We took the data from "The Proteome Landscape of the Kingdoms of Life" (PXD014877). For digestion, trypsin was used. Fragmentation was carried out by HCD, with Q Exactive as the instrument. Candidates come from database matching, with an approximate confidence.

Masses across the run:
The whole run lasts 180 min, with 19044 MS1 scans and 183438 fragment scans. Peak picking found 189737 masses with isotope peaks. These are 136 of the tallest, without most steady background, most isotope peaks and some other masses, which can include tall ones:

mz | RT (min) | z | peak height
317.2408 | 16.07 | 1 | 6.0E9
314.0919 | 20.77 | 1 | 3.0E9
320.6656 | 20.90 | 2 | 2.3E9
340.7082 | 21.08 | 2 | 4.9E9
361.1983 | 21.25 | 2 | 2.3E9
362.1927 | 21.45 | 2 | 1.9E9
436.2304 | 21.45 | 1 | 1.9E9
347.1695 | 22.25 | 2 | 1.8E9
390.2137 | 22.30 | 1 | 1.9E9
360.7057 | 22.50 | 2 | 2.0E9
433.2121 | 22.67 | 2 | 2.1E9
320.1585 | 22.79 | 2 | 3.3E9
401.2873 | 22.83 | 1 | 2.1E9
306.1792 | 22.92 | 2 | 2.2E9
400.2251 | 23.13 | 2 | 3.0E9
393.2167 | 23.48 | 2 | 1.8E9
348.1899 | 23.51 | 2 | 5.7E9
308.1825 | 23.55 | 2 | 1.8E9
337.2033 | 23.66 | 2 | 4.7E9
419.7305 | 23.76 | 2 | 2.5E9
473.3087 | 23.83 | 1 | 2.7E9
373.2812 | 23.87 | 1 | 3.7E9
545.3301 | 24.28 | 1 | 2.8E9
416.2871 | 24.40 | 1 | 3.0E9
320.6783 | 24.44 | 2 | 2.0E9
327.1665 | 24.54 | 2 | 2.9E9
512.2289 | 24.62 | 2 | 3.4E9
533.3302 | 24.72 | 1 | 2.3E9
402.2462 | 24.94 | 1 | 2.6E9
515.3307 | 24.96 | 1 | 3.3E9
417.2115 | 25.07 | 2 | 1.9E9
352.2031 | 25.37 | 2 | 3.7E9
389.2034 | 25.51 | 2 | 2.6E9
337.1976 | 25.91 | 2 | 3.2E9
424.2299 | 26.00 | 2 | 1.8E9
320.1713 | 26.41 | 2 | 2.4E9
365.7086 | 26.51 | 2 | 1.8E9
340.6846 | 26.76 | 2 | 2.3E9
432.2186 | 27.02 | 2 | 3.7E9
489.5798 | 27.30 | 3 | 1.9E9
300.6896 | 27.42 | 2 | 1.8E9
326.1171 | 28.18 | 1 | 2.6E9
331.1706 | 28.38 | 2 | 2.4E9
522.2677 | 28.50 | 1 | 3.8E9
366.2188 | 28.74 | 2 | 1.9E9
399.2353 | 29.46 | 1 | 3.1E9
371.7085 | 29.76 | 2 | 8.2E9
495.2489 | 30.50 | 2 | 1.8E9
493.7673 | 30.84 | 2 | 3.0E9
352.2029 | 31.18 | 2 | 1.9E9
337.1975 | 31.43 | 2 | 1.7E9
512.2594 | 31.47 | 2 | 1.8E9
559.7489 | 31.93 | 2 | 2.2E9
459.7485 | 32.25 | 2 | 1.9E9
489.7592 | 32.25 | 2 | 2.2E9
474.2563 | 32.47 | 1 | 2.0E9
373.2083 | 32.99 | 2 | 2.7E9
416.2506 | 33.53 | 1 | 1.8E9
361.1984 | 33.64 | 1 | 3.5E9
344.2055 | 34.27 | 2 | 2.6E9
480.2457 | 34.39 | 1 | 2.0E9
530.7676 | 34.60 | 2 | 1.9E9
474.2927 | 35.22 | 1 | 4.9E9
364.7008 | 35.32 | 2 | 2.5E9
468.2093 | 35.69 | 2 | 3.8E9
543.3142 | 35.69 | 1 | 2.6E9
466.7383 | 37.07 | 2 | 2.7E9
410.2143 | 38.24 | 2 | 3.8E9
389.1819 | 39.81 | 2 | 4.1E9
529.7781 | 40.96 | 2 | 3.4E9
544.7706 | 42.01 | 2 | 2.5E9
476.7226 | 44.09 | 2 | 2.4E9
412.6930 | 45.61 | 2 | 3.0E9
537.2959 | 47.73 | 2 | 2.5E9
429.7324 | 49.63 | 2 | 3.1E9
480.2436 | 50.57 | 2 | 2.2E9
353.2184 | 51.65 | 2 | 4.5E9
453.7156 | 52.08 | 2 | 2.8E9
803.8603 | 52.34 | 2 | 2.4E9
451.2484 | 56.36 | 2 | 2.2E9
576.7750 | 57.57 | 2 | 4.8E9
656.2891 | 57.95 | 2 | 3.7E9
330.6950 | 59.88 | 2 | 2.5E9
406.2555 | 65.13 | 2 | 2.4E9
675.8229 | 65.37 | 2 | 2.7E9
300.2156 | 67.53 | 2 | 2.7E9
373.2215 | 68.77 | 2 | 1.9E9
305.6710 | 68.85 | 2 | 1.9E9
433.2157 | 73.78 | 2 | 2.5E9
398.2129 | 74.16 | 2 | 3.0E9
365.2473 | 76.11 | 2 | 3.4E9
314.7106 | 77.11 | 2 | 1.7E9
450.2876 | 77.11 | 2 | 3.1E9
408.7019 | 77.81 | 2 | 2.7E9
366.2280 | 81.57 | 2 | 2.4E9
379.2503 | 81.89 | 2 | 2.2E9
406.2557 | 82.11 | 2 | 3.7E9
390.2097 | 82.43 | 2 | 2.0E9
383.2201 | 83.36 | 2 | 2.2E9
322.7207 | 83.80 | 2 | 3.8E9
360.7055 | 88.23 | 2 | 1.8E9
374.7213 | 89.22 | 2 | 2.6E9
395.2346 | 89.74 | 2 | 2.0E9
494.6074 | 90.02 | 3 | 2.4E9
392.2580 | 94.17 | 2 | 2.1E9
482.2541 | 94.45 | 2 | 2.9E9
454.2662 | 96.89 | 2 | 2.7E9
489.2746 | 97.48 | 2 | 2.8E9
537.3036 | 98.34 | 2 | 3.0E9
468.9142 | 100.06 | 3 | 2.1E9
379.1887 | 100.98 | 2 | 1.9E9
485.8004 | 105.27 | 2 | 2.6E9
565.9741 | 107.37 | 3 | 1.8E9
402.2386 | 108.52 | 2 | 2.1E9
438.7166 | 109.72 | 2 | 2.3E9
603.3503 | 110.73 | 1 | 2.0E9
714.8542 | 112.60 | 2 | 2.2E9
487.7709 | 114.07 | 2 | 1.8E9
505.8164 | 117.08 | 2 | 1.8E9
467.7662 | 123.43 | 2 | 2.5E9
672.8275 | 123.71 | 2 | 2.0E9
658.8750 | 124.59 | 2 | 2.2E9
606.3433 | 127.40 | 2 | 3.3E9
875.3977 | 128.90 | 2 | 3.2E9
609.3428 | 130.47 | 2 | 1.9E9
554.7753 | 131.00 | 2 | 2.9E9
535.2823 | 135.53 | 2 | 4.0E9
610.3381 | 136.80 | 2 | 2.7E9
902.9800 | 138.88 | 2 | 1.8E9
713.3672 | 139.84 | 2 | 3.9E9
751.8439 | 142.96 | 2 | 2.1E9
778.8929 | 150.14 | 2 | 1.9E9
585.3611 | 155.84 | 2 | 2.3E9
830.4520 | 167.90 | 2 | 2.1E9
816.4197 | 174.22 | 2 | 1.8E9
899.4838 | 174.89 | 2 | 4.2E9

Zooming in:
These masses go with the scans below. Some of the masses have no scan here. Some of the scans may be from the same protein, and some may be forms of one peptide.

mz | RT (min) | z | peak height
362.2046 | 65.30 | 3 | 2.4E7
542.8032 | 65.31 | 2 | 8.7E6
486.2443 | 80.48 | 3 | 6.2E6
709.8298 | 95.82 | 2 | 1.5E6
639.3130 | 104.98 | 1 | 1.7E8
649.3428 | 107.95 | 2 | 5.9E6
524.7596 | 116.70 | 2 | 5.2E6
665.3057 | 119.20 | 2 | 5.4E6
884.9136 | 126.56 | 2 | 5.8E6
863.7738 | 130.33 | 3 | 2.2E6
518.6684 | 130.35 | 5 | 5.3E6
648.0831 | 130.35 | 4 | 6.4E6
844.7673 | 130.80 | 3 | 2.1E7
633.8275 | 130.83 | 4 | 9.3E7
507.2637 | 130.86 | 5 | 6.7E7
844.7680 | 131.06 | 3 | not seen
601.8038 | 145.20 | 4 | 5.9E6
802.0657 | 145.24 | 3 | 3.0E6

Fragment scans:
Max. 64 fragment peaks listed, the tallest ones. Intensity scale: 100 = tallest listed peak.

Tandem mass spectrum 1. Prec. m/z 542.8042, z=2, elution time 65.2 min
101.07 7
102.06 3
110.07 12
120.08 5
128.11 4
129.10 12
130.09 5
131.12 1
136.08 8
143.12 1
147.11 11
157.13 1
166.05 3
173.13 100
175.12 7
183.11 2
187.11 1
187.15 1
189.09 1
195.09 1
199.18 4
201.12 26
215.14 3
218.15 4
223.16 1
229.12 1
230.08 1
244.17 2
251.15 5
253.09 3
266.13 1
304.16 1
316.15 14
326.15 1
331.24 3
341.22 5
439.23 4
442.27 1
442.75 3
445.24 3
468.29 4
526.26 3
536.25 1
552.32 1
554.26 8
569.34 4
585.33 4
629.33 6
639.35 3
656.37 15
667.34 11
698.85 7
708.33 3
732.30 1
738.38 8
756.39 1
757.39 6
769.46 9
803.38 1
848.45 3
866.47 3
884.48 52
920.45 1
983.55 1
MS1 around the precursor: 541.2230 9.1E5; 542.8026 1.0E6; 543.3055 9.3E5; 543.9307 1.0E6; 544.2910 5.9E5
Fragment annotation:
m/z 110.07: immonium H
m/z 129.10: y1-H2O
m/z 130.09: y1-NH3
m/z 147.11: y1
m/z 173.13: a2
m/z 183.11: b2-H2O
m/z 189.09: int. ST
m/z 201.12: b2
m/z 218.15: y2
m/z 223.16: int. HL-CO
m/z 229.12: int. DL
m/z 251.15: int. HL
m/z 316.15: b3
m/z 326.15: int. STH
m/z 331.24: y3
m/z 439.23: int. LSTH
m/z 442.75: y8++
m/z 468.29: y4
m/z 552.32: y5-NH3
m/z 569.34: y5
m/z 639.35: y6-NH3
m/z 656.37: y6
m/z 769.46: y7
m/z 866.47: y8-H2O
m/z 884.48: y8
m/z 983.55: y9
Peptide call: TVDLSTHLAK
Confidence: very high
Protein: Dolichyl-diphosphooligosaccharide--protein glycosyltransferase subunit 1 (A0A8V1AFT8)

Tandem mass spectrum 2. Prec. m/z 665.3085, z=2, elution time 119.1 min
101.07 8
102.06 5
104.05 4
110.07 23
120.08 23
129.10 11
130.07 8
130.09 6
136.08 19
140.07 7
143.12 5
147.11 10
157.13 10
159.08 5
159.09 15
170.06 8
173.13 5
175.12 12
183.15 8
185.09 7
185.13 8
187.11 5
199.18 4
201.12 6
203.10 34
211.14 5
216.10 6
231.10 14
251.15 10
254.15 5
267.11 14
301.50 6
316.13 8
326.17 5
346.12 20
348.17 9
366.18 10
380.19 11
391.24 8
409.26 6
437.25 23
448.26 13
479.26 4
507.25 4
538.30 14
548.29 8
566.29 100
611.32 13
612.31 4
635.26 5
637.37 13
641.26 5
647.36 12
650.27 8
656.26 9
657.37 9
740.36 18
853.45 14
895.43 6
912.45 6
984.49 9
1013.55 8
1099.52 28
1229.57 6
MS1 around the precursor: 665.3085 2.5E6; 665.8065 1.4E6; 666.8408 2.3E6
Fragment annotation:
m/z 102.06: immonium E
m/z 104.05: immonium M
m/z 120.08: immonium F
m/z 129.10: y1-H2O
m/z 130.09: y1-NH3
m/z 136.08: immonium Y
m/z 147.11: y1
m/z 203.10: a2
m/z 231.10: b2
m/z 346.12: b3
m/z 391.24: y3
m/z 448.26: y4
m/z 611.32: y5
m/z 740.36: y6
m/z 853.45: y7
m/z 984.49: y8
m/z 1099.52: y9
Peptide call: TEDMIEYGPFK
Confidence: very high
Protein: Dolichyl-diphosphooligosaccharide--protein glycosyltransferase subunit 1 (A0A8V1AFT8)

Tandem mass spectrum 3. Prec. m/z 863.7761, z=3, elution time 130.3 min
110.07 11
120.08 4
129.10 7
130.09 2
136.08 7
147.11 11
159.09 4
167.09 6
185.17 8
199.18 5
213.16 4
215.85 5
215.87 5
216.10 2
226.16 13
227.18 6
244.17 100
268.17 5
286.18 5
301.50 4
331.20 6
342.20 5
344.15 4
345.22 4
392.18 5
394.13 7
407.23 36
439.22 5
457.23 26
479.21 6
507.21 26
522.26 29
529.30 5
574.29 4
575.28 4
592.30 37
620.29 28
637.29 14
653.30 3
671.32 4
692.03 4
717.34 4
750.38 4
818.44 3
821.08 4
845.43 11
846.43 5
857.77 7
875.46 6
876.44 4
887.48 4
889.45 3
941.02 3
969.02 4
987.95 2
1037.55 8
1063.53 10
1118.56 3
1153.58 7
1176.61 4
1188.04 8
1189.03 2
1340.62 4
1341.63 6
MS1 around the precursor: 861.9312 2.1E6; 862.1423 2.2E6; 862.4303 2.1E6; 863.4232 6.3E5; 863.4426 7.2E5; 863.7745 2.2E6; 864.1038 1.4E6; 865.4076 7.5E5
Fragment annotation:
m/z 110.07: immonium H
m/z 120.08: immonium F
m/z 129.10: y1-H2O
m/z 130.09: y1-NH3
m/z 136.08: immonium Y
m/z 147.11: y1
m/z 857.77: precursor-H2O+++
m/z 887.48: y15++
m/z 969.02: y16++
m/z 1037.55: y17++
Peptide call: ASDELHYTYLDTFGRPVIVAH(cam)K
Confidence: very low
Lower-ranked matches: ASDELHYTYLD(cam)TFGRPVIVAHK - very low
Too few site-determining ions to place the modification firmly.
Protein: Dolichyl-diphosphooligosaccharide--protein glycosyltransferase subunit 1 (A0A8V1AFT8), if the peptide is right

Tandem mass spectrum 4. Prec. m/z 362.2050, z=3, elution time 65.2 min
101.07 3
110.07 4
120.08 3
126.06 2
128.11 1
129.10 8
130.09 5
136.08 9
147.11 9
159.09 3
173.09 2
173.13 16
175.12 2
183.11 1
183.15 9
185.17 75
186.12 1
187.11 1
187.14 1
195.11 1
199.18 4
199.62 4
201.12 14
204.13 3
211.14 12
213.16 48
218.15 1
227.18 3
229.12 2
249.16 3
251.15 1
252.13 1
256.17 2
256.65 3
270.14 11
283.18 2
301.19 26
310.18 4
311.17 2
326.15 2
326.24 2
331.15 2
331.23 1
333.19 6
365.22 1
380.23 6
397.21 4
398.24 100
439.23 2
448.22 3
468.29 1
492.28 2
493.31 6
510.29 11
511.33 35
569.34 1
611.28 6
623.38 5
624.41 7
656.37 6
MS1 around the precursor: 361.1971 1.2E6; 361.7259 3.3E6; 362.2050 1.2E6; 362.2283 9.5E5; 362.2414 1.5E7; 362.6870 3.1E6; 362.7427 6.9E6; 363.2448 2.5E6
The same neutral mass as scan 1, at another charge and at about the same time. The peaks in common include scan 1's b2, y1, y2, y3, y4, y5 and y6.
Fragment annotation:
m/z 110.07: immonium H
m/z 129.10: y1-H2O
m/z 130.09: y1-NH3
m/z 147.11: y1
m/z 173.13: a2
m/z 183.11: b2-H2O
m/z 201.12: b2
m/z 218.15: y2
m/z 331.23: y3
m/z 468.29: y4
m/z 492.28: y9++
m/z 569.34: y5
m/z 656.37: y6
Peptide call: TVDLSTHLAK
Confidence: high
Protein: Dolichyl-diphosphooligosaccharide--protein glycosyltransferase subunit 1 (A0A8V1AFT8)

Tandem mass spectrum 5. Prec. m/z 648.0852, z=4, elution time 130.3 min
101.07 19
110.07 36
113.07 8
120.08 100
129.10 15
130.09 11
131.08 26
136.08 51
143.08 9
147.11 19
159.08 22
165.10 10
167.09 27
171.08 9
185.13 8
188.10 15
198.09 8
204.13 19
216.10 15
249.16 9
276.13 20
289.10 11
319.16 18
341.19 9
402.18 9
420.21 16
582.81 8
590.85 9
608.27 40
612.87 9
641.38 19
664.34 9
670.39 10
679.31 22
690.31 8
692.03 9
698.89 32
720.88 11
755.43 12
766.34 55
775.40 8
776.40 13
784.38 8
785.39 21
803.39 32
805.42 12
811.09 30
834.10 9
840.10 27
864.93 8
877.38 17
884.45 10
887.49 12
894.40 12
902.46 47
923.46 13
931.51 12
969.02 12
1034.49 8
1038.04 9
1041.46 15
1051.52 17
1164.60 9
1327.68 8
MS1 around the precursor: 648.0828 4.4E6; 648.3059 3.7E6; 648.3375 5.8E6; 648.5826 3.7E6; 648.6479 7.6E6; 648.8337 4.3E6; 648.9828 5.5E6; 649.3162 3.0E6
Fragment annotation:
m/z 110.07: immonium H
m/z 120.08: immonium F
m/z 129.10: y1-H2O
m/z 130.09: y1-NH3
m/z 131.08: a2
m/z 136.08: immonium Y
m/z 147.11: y1
m/z 159.08: b2
m/z 341.19: y2
m/z 402.18: int. HYT
m/z 590.85: y10++
m/z 641.38: y11++
m/z 692.03: y17+++
m/z 698.89: y12++
m/z 755.43: y13++
m/z 811.09: y20+++
m/z 840.10: y21+++
m/z 887.49: y15++
m/z 969.02: y16++
Peptide call: ASDELHYTYLDTFGRPVIVAH(cam)K
Confidence: moderate
Protein: Dolichyl-diphosphooligosaccharide--protein glycosyltransferase subunit 1 (A0A8V1AFT8), if the peptide is right

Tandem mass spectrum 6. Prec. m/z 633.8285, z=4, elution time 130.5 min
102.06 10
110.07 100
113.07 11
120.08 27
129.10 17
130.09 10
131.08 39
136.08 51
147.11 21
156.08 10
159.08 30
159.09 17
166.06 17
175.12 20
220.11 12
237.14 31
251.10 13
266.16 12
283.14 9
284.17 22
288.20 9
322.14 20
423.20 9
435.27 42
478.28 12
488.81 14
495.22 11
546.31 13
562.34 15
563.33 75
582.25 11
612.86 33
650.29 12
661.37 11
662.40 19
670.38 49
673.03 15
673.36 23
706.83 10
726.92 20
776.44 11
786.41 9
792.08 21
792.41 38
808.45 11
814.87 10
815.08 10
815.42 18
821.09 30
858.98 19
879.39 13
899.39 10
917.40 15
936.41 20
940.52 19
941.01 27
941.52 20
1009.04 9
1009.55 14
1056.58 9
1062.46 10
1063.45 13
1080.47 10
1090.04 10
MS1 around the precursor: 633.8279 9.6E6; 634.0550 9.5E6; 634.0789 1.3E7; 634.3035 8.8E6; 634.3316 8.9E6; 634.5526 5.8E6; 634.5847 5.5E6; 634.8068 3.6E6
Fragment annotation:
m/z 102.06: immonium E
m/z 110.07: immonium H
m/z 120.08: immonium F
m/z 129.10: y1-H2O
m/z 130.09: y1-NH3
m/z 131.08: a2
m/z 136.08: immonium Y
m/z 147.11: y1
m/z 159.08: b2
m/z 266.16: y2-H2O
m/z 284.17: y2
m/z 488.81: y9++
m/z 495.22: int. DELH
m/z 562.34: y10++
m/z 612.86: y11++
m/z 661.37: y12-H2O++
m/z 670.38: y12++
m/z 673.03: y17+++
m/z 673.36: y17+++ isotope
m/z 726.92: y13++
m/z 792.08: y20+++
m/z 792.41: y20+++ isotope
m/z 808.45: y14++
m/z 821.09: y21+++
m/z 858.98: y15++
m/z 899.39: b8-H2O
m/z 917.40: b8
m/z 940.52: y16++
m/z 1009.04: y17++
m/z 1056.58: y18-H2O++
m/z 1062.46: b9-H2O
m/z 1080.47: b9
Peptide call: ASDELHYTYLDTFGRPVIVAHK
Confidence: very high
Protein: Dolichyl-diphosphooligosaccharide--protein glycosyltransferase subunit 1 (A0A8V1AFT8)

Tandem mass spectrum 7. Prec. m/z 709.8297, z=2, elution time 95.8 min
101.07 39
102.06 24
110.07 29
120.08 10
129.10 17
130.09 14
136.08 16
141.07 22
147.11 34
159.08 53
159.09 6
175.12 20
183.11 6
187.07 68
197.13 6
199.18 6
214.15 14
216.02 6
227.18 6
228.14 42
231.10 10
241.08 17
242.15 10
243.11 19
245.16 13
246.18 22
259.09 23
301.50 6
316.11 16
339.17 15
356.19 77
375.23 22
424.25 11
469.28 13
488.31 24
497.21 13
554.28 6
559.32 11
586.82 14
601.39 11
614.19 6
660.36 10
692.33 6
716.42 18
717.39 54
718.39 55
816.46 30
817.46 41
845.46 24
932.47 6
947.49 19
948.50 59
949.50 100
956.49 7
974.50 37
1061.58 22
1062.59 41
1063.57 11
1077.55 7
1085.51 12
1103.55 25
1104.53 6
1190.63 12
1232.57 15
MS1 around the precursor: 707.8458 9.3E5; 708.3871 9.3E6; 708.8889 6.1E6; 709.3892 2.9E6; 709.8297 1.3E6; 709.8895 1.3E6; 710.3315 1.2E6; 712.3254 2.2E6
Fragment annotation:
m/z 102.06: immonium E
m/z 129.10: y1-H2O
m/z 130.09: y1-NH3
m/z 147.11: y1
m/z 159.08: a2
m/z 187.07: b2
m/z 246.18: y2
m/z 316.11: b3
m/z 375.23: y3
m/z 488.31: y4
m/z 601.39: y5
m/z 716.42: y6
m/z 845.46: y7
m/z 956.49: y8-H2O
m/z 974.50: y8
m/z 1103.55: y9
m/z 1232.57: y10
Peptide call: GEEEEEN(deam)ILEVK
Confidence: very high
Protein: Dolichyl-diphosphooligosaccharide--protein glycosyltransferase subunit 1 (A0A8V1AFT8)

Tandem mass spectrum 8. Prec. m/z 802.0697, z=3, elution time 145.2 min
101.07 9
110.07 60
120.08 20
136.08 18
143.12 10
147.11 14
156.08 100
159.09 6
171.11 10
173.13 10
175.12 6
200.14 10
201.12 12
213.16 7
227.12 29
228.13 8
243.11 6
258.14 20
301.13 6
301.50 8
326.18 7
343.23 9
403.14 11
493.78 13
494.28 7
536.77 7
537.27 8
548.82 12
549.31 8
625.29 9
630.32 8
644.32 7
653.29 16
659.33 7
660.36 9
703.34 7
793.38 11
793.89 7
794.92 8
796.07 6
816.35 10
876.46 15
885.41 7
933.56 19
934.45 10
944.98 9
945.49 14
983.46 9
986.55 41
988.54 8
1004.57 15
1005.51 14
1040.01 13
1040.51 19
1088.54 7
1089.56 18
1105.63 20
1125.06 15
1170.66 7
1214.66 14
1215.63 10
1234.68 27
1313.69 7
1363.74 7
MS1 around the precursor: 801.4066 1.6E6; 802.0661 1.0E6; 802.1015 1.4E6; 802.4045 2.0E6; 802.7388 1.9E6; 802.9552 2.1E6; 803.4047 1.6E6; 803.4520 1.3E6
Against scan 6, the neutral mass is about 128.10 Da lighter. Shifted by that mass, divided by the ion's charge: scan 6's y2 to 156.08 (y1 here), y11++ to 548.82 (y10++ here), y15++ to 794.92 (y14++ here), y16++ to 876.46 (y15++ here), y17++ to 944.98 (y16++ here).
Fragment annotation:
m/z 110.07: immonium H
m/z 120.08: immonium F
m/z 136.08: immonium Y
m/z 143.12: int. VA-CO
m/z 156.08: y1
m/z 171.11: int. VA
m/z 213.16: int. VI
m/z 227.12: y2
m/z 301.13: int. HY
m/z 326.18: y3
m/z 403.14: b4
m/z 548.82: y10++
m/z 625.29: a6
m/z 653.29: b6
m/z 794.92: y14++
m/z 796.07: precursor-H2O+++
m/z 816.35: b7
m/z 876.46: y15++
m/z 885.41: b15++
m/z 944.98: y16++
m/z 983.46: b17++
m/z 1040.01: b18++
m/z 1040.51: b18++ isotope
m/z 1089.56: b19++
m/z 1125.06: b20++
Peptide call: ASDELHYTYLDTFGRPVIVAH
Confidence: very high
Protein: Dolichyl-diphosphooligosaccharide--protein glycosyltransferase subunit 1 (A0A8V1AFT8)

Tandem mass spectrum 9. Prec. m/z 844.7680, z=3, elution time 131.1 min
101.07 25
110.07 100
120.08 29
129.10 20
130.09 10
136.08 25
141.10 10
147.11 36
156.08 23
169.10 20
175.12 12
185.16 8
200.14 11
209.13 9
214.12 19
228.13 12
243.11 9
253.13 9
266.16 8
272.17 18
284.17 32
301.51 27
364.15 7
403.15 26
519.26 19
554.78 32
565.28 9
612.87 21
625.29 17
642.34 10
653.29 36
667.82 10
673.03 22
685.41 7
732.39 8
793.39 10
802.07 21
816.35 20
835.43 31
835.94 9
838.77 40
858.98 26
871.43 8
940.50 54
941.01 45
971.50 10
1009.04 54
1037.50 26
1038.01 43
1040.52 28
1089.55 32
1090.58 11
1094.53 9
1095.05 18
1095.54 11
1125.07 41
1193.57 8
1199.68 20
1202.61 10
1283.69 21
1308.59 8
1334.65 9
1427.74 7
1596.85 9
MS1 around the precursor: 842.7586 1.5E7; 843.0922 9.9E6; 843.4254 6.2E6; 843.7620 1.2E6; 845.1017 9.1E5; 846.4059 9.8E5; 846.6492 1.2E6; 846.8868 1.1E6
Same neutral mass as scan 6, in a different charge state. The peaks in common include that scan's y1, y2, y11++, y15++, y16++ and y17++.
Fragment annotation:
m/z 110.07: immonium H
m/z 120.08: immonium F
m/z 129.10: y1-H2O
m/z 130.09: y1-NH3
m/z 136.08: immonium Y
m/z 147.11: y1
m/z 266.16: y2-H2O
m/z 284.17: y2
m/z 403.15: b4
m/z 612.87: y11++
m/z 625.29: a6
m/z 653.29: b6
m/z 816.35: b7
m/z 838.77: precursor-H2O+++
m/z 858.98: y15++
m/z 940.50: y16++
m/z 1009.04: y17++
m/z 1089.55: b19++
m/z 1125.07: b20++
m/z 1193.57: b10
m/z 1308.59: b11
Peptide call: ASDELHYTYLDTFGRPVIVAHK
Confidence: high
Protein: Dolichyl-diphosphooligosaccharide--protein glycosyltransferase subunit 1 (A0A8V1AFT8)

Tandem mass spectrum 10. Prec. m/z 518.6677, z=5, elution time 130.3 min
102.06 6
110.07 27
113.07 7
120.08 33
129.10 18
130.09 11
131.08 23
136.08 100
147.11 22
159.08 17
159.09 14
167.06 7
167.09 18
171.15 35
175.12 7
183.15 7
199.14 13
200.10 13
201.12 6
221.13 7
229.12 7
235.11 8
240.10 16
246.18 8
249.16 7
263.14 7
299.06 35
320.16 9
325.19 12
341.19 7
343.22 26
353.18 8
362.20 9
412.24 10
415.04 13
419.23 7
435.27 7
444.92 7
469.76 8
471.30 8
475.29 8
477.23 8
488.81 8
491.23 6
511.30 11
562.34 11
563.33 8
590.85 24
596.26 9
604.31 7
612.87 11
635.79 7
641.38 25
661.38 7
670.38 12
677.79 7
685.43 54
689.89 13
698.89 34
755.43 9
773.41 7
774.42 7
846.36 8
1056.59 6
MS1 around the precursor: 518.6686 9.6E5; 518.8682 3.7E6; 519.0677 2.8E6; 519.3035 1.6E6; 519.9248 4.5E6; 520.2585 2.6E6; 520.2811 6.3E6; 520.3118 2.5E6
Fragment annotation:
m/z 102.06: immonium E
m/z 110.07: immonium H
m/z 120.08: immonium F
m/z 129.10: y1-H2O
m/z 130.09: y1-NH3
m/z 131.08: a2
m/z 136.08: immonium Y
m/z 147.11: y1
m/z 159.08: b2
m/z 201.12: int. LD-CO
m/z 229.12: int. LD
m/z 341.19: y2
m/z 412.24: y3
m/z 488.81: y8++
m/z 511.30: y4
m/z 590.85: y10++
m/z 641.38: y11++
m/z 689.89: y12-H2O++
m/z 698.89: y12++
m/z 755.43: y13++
Peptide call: ASDELHYTYLDTFGRPVIVAH(cam)K
Confidence: low
Protein: Dolichyl-diphosphooligosaccharide--protein glycosyltransferase subunit 1 (A0A8V1AFT8), if the peptide is right

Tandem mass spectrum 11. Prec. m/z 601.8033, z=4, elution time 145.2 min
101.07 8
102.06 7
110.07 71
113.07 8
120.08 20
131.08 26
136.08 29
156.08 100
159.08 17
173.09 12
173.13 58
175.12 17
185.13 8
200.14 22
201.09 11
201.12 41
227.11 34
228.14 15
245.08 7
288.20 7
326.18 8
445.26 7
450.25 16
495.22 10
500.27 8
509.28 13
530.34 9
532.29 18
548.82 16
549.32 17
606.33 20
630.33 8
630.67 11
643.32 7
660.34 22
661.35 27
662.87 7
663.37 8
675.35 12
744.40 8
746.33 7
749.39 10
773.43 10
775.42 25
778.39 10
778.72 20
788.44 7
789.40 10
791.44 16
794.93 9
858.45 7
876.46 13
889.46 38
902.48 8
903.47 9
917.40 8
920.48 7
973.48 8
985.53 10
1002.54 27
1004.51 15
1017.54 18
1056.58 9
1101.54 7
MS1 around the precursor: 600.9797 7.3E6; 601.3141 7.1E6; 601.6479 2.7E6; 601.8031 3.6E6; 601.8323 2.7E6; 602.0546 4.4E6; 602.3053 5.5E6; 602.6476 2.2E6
Same neutral mass as scan 8, at another charge and at about the same time. Shared peaks include scan 8's y1, y2, y3, y10++, y14++ and y15++.
Fragment annotation:
m/z 102.06: immonium E
m/z 110.07: immonium H
m/z 120.08: immonium F
m/z 131.08: a2
m/z 136.08: immonium Y
m/z 156.08: y1
m/z 159.08: b2
m/z 227.11: y2
m/z 326.18: y3
m/z 495.22: int. DELH
m/z 548.82: y10++
m/z 549.32: y10++ isotope
m/z 606.33: y11++
m/z 630.33: y16+++
m/z 630.67: y16+++ isotope
m/z 662.87: y12++
m/z 663.37: y12++ isotope
m/z 744.40: y13++
m/z 749.39: y19+++
m/z 778.39: y20+++
m/z 778.72: y20+++ isotope
m/z 794.93: y14++
m/z 876.46: y15++
m/z 917.40: b8
Peptide call: ASDELHYTYLDTFGRPVIVAH
Confidence: very high
Protein: Dolichyl-diphosphooligosaccharide--protein glycosyltransferase subunit 1 (A0A8V1AFT8)

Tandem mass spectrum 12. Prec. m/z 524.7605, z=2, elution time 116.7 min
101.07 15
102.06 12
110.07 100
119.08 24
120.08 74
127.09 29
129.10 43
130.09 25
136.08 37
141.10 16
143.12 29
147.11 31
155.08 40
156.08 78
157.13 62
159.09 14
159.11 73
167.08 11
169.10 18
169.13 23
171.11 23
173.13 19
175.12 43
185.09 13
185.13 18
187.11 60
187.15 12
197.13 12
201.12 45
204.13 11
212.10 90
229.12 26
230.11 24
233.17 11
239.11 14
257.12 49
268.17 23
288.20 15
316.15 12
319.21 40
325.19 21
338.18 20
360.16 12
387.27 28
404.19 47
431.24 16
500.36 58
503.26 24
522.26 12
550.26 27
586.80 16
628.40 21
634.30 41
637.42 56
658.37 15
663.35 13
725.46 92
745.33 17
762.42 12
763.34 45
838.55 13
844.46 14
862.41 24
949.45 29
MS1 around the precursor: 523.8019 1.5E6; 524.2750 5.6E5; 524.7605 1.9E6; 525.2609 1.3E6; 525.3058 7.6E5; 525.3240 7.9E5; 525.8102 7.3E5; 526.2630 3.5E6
Fragment annotation:
m/z 102.06: immonium E
m/z 110.07: immonium H
m/z 120.08: immonium F
m/z 156.08: y1
m/z 159.11: a2
m/z 169.10: b2-H2O
m/z 187.11: b2
m/z 239.11: y2-H2O
m/z 257.12: y2
m/z 268.17: b3-H2O
m/z 316.15: int. SVE
m/z 360.16: int. VEM
m/z 404.19: y3
m/z 503.26: y4
m/z 634.30: y5
m/z 745.33: y6-H2O
m/z 763.34: y6
m/z 862.41: y7
m/z 949.45: y8
Peptide call: VSVEMVFTH
Confidence: very high
Protein: Dolichyl-diphosphooligosaccharide--protein glycosyltransferase subunit 1 (A0A8V1AFT8)

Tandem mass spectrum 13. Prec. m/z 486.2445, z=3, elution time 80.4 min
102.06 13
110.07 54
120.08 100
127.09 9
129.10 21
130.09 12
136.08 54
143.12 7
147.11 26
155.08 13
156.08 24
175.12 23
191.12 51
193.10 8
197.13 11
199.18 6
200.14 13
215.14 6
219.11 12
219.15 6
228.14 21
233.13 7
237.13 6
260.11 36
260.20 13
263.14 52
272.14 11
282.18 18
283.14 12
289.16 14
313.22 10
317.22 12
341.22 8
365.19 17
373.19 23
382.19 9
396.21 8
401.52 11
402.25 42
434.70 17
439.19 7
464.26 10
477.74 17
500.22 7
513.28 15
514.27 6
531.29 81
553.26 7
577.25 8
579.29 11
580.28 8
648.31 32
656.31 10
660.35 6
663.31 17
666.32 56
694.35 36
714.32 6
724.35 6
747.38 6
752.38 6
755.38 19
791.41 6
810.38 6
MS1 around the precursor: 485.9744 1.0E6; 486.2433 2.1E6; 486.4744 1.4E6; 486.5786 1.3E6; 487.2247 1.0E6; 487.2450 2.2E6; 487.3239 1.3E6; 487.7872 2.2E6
Fragment annotation:
m/z 102.06: immonium E
m/z 110.07: immonium H
m/z 136.08: immonium Y
m/z 175.12: y1
m/z 200.14: a2
m/z 228.14: b2
m/z 237.13: int. HV
m/z 272.14: y2-NH3
m/z 289.16: y2
m/z 365.19: b3
m/z 382.19: b7++
m/z 396.21: y6++
m/z 402.25: y3
m/z 439.19: int. HVDS
m/z 464.26: b4
m/z 513.28: y4-H2O
m/z 531.29: y4
m/z 579.29: b5
m/z 648.31: b6-H2O
m/z 666.32: b6
m/z 694.35: y5
m/z 791.41: y6
Peptide call: NIHVDSPYEINR
Confidence: very high
Protein: Dolichyl-diphosphooligosaccharide--protein glycosyltransferase subunit 1 (A0A8V1AFT8)

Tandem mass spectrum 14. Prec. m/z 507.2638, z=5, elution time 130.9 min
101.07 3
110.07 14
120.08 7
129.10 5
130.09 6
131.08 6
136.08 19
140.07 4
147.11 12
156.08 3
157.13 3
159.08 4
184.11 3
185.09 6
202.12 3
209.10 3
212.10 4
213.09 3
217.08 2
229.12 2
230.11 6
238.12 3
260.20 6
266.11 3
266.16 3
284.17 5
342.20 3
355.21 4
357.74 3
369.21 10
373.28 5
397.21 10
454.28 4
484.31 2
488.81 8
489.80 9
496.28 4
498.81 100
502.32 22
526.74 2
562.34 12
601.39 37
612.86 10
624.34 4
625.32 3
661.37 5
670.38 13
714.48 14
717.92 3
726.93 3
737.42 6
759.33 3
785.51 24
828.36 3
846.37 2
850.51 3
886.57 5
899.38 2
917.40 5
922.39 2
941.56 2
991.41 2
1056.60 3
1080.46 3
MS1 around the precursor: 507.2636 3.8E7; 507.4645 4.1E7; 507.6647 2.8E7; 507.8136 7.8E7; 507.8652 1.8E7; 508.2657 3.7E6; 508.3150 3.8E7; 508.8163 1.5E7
The same neutral mass as scan 9, at another charge and at about the same time. Recurring here: scan 9's y1, y2 and y11++.
Fragment annotation:
m/z 110.07: immonium H
m/z 120.08: immonium F
m/z 129.10: y1-H2O
m/z 130.09: y1-NH3
m/z 131.08: a2
m/z 136.08: immonium Y
m/z 147.11: y1
m/z 159.08: b2
m/z 266.16: y2-H2O
m/z 284.17: y2
m/z 355.21: y3
m/z 454.28: y4
m/z 488.81: y9++
m/z 562.34: y10++
m/z 612.86: y11++
m/z 661.37: y12-H2O++
m/z 670.38: y12++
m/z 717.92: y13-H2O++
m/z 726.93: y13++
m/z 899.38: b8-H2O
m/z 917.40: b8
m/z 1080.46: b9
Peptide call: ASDELHYTYLDTFGRPVIVAHK
Confidence: very high
Protein: Dolichyl-diphosphooligosaccharide--protein glycosyltransferase subunit 1 (A0A8V1AFT8)

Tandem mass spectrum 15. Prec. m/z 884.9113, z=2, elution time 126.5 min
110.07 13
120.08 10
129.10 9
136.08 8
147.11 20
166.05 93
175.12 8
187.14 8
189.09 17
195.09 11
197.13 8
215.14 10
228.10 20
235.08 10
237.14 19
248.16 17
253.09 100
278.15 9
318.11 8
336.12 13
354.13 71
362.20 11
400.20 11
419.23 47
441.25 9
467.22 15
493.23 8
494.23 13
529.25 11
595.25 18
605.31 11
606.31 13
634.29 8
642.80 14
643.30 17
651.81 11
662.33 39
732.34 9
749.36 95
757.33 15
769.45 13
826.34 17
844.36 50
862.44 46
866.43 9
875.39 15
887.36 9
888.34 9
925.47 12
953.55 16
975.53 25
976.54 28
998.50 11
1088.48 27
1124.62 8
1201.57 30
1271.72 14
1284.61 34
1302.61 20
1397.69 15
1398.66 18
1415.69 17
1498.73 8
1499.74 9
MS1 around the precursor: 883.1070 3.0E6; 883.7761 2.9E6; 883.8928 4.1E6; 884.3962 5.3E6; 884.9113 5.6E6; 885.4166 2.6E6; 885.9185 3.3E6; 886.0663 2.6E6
Fragment annotation:
m/z 110.07: immonium H
m/z 120.08: immonium F
m/z 136.08: immonium Y
m/z 166.05: y1
m/z 187.14: int. LT-CO
m/z 189.09: y2-CH4SO
m/z 197.13: int. LT-H2O
m/z 215.14: int. LT
m/z 235.08: y2-H2O
m/z 237.14: b2
m/z 253.09: y2
m/z 336.12: y3-H2O
m/z 354.13: y3
m/z 400.20: b3
m/z 467.22: y4
m/z 529.25: b4
m/z 642.80: b11-H2O++
m/z 643.30: b11-NH3++
m/z 651.81: b11++
m/z 757.33: b6
m/z 826.34: b7-H2O
m/z 844.36: b7
m/z 925.47: y8
m/z 1088.48: b9
m/z 1201.57: b10
m/z 1284.61: b11-H2O
m/z 1302.61: b11
m/z 1397.69: b12-H2O
m/z 1398.66: b12-NH3
m/z 1415.69: b12
m/z 1498.73: b13-H2O
m/z 1499.74: b13-NH3
Peptide call: VHYENNSPFLTITSM(ox)
Confidence: very high
Protein: Dolichyl-diphosphooligosaccharide--protein glycosyltransferase subunit 1 (A0A8V1AFT8)

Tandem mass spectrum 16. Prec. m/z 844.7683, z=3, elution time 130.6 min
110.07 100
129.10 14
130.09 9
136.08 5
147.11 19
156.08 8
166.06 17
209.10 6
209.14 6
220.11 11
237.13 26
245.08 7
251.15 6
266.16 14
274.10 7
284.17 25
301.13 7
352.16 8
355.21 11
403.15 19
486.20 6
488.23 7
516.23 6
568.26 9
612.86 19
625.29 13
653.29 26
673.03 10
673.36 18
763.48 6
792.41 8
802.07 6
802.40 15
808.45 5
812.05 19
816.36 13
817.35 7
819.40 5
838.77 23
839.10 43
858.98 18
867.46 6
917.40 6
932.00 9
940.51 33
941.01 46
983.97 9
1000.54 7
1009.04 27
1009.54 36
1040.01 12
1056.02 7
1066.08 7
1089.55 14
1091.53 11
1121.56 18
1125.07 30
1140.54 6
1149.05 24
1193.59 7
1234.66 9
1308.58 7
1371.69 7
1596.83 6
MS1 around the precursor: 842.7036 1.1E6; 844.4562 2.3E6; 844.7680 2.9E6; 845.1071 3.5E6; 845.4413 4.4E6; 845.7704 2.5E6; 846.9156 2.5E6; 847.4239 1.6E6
Same neutral mass as scan 14, in a different charge state and at about the same time. The peaks in common include scan 14's b8, y1, y2, y3 and y11++.
Fragment annotation:
m/z 110.07: immonium H
m/z 129.10: y1-H2O
m/z 130.09: y1-NH3
m/z 136.08: immonium Y
m/z 147.11: y1
m/z 209.10: int. AH
m/z 245.08: int. DE
m/z 251.15: int. LH
m/z 266.16: y2-H2O
m/z 274.10: b3
m/z 284.17: y2
m/z 301.13: int. HY
m/z 355.21: y3
m/z 403.15: b4
m/z 488.23: a5
m/z 516.23: b5
m/z 612.86: y11++
m/z 625.29: a6
m/z 653.29: b6
m/z 763.48: y7
m/z 808.45: y14++
m/z 816.36: b7
m/z 838.77: precursor-H2O+++
m/z 839.10: precursor-NH3+++
m/z 858.98: y15++
m/z 917.40: b8
m/z 932.00: y16-NH3++
m/z 940.51: y16++
m/z 941.01: y16++ isotope
m/z 1009.04: y17++
m/z 1009.54: y17++ isotope
m/z 1040.01: b18++
m/z 1089.55: b19++
m/z 1125.07: b20++
m/z 1193.59: b21++
m/z 1308.58: b11
Peptide call: ASDELHYTYLDTFGRPVIVAHK
Confidence: very high
Protein: Dolichyl-diphosphooligosaccharide--protein glycosyltransferase subunit 1 (A0A8V1AFT8)

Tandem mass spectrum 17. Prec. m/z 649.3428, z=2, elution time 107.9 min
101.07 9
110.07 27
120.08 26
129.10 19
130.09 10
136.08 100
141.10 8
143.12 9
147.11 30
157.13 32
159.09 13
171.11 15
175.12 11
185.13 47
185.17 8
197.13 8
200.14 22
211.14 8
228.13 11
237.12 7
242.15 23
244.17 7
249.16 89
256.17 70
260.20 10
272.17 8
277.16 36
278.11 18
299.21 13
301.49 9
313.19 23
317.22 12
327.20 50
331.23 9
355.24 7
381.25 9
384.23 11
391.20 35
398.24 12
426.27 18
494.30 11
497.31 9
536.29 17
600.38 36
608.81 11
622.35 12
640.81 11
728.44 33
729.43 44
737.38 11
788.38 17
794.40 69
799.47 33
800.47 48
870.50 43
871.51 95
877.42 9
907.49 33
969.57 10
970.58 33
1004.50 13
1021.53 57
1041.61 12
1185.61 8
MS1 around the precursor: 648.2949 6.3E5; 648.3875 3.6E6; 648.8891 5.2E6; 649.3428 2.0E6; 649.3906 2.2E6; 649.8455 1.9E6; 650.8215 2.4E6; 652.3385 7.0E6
Fragment annotation:
m/z 101.07: immonium Q
m/z 129.10: y1-H2O
m/z 130.09: y1-NH3
m/z 136.08: immonium Y
m/z 147.11: y1
m/z 249.16: a2
m/z 260.20: y2
m/z 277.16: b2
m/z 331.23: y3
m/z 391.20: b3
m/z 494.30: y4
m/z 622.35: y5
m/z 737.38: y6
m/z 794.40: y7
m/z 907.49: y8
m/z 1004.50: y9-NH3
m/z 1021.53: y9
Peptide call: LYNLGDQYALK
Confidence: very high
Protein: Dolichyl-diphosphooligosaccharide--protein glycosyltransferase subunit 1 (A0A8V1AFT8)

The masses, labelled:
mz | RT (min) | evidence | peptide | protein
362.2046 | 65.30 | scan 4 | TVDLSTHLAK | Dolichyl-diphosphooligosaccharide--protein glycosyltransferase subunit 1 (A0A8V1AFT8)
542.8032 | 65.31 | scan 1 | TVDLSTHLAK | Dolichyl-diphosphooligosaccharide--protein glycosyltransferase subunit 1 (A0A8V1AFT8)
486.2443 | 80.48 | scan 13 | NIHVDSPYEINR | Dolichyl-diphosphooligosaccharide--protein glycosyltransferase subunit 1 (A0A8V1AFT8)
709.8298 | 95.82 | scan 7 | GEEEEEN(deam)ILEVK | Dolichyl-diphosphooligosaccharide--protein glycosyltransferase subunit 1 (A0A8V1AFT8)
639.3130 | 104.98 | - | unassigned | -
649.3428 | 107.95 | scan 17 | LYNLGDQYALK | Dolichyl-diphosphooligosaccharide--protein glycosyltransferase subunit 1 (A0A8V1AFT8)
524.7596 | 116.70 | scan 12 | VSVEMVFTH | Dolichyl-diphosphooligosaccharide--protein glycosyltransferase subunit 1 (A0A8V1AFT8)
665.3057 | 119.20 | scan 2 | TEDMIEYGPFK | Dolichyl-diphosphooligosaccharide--protein glycosyltransferase subunit 1 (A0A8V1AFT8)
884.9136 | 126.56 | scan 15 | VHYENNSPFLTITSM(ox) | Dolichyl-diphosphooligosaccharide--protein glycosyltransferase subunit 1 (A0A8V1AFT8)
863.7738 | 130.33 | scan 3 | ASDELHYTYLDTFGRPVIVAH(cam)K (only a guess) | Dolichyl-diphosphooligosaccharide--protein glycosyltransferase subunit 1 (A0A8V1AFT8), if the peptide is right
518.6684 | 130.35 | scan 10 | ASDELHYTYLDTFGRPVIVAH(cam)K (only a guess) | Dolichyl-diphosphooligosaccharide--protein glycosyltransferase subunit 1 (A0A8V1AFT8), if the peptide is right
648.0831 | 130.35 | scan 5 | ASDELHYTYLDTFGRPVIVAH(cam)K (uncertain) | Dolichyl-diphosphooligosaccharide--protein glycosyltransferase subunit 1 (A0A8V1AFT8), if the peptide is right
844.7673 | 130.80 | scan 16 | ASDELHYTYLDTFGRPVIVAHK | Dolichyl-diphosphooligosaccharide--protein glycosyltransferase subunit 1 (A0A8V1AFT8)
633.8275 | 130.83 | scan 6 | ASDELHYTYLDTFGRPVIVAHK | Dolichyl-diphosphooligosaccharide--protein glycosyltransferase subunit 1 (A0A8V1AFT8)
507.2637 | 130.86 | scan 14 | ASDELHYTYLDTFGRPVIVAHK | Dolichyl-diphosphooligosaccharide--protein glycosyltransferase subunit 1 (A0A8V1AFT8)
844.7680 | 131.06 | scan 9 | ASDELHYTYLDTFGRPVIVAHK | Dolichyl-diphosphooligosaccharide--protein glycosyltransferase subunit 1 (A0A8V1AFT8)
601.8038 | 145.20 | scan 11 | ASDELHYTYLDTFGRPVIVAH | Dolichyl-diphosphooligosaccharide--protein glycosyltransferase subunit 1 (A0A8V1AFT8)
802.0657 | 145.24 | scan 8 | ASDELHYTYLDTFGRPVIVAH | Dolichyl-diphosphooligosaccharide--protein glycosyltransferase subunit 1 (A0A8V1AFT8)

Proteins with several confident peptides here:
- Scans 1, 2, 4, 6, 7, 8, 9, 11, 12, 13, 14, 15, 16 and 17: 9 peptides of Dolichyl-diphosphooligosaccharide--protein glycosyltransferase subunit 1 (A0A8V1AFT8). These scans cover residues 126-135, 175-186, 214-222, 279-289, 301-315, 427-437 and 465-498 of its 692 residues. Scans 3, 5 and 10 may belong here too.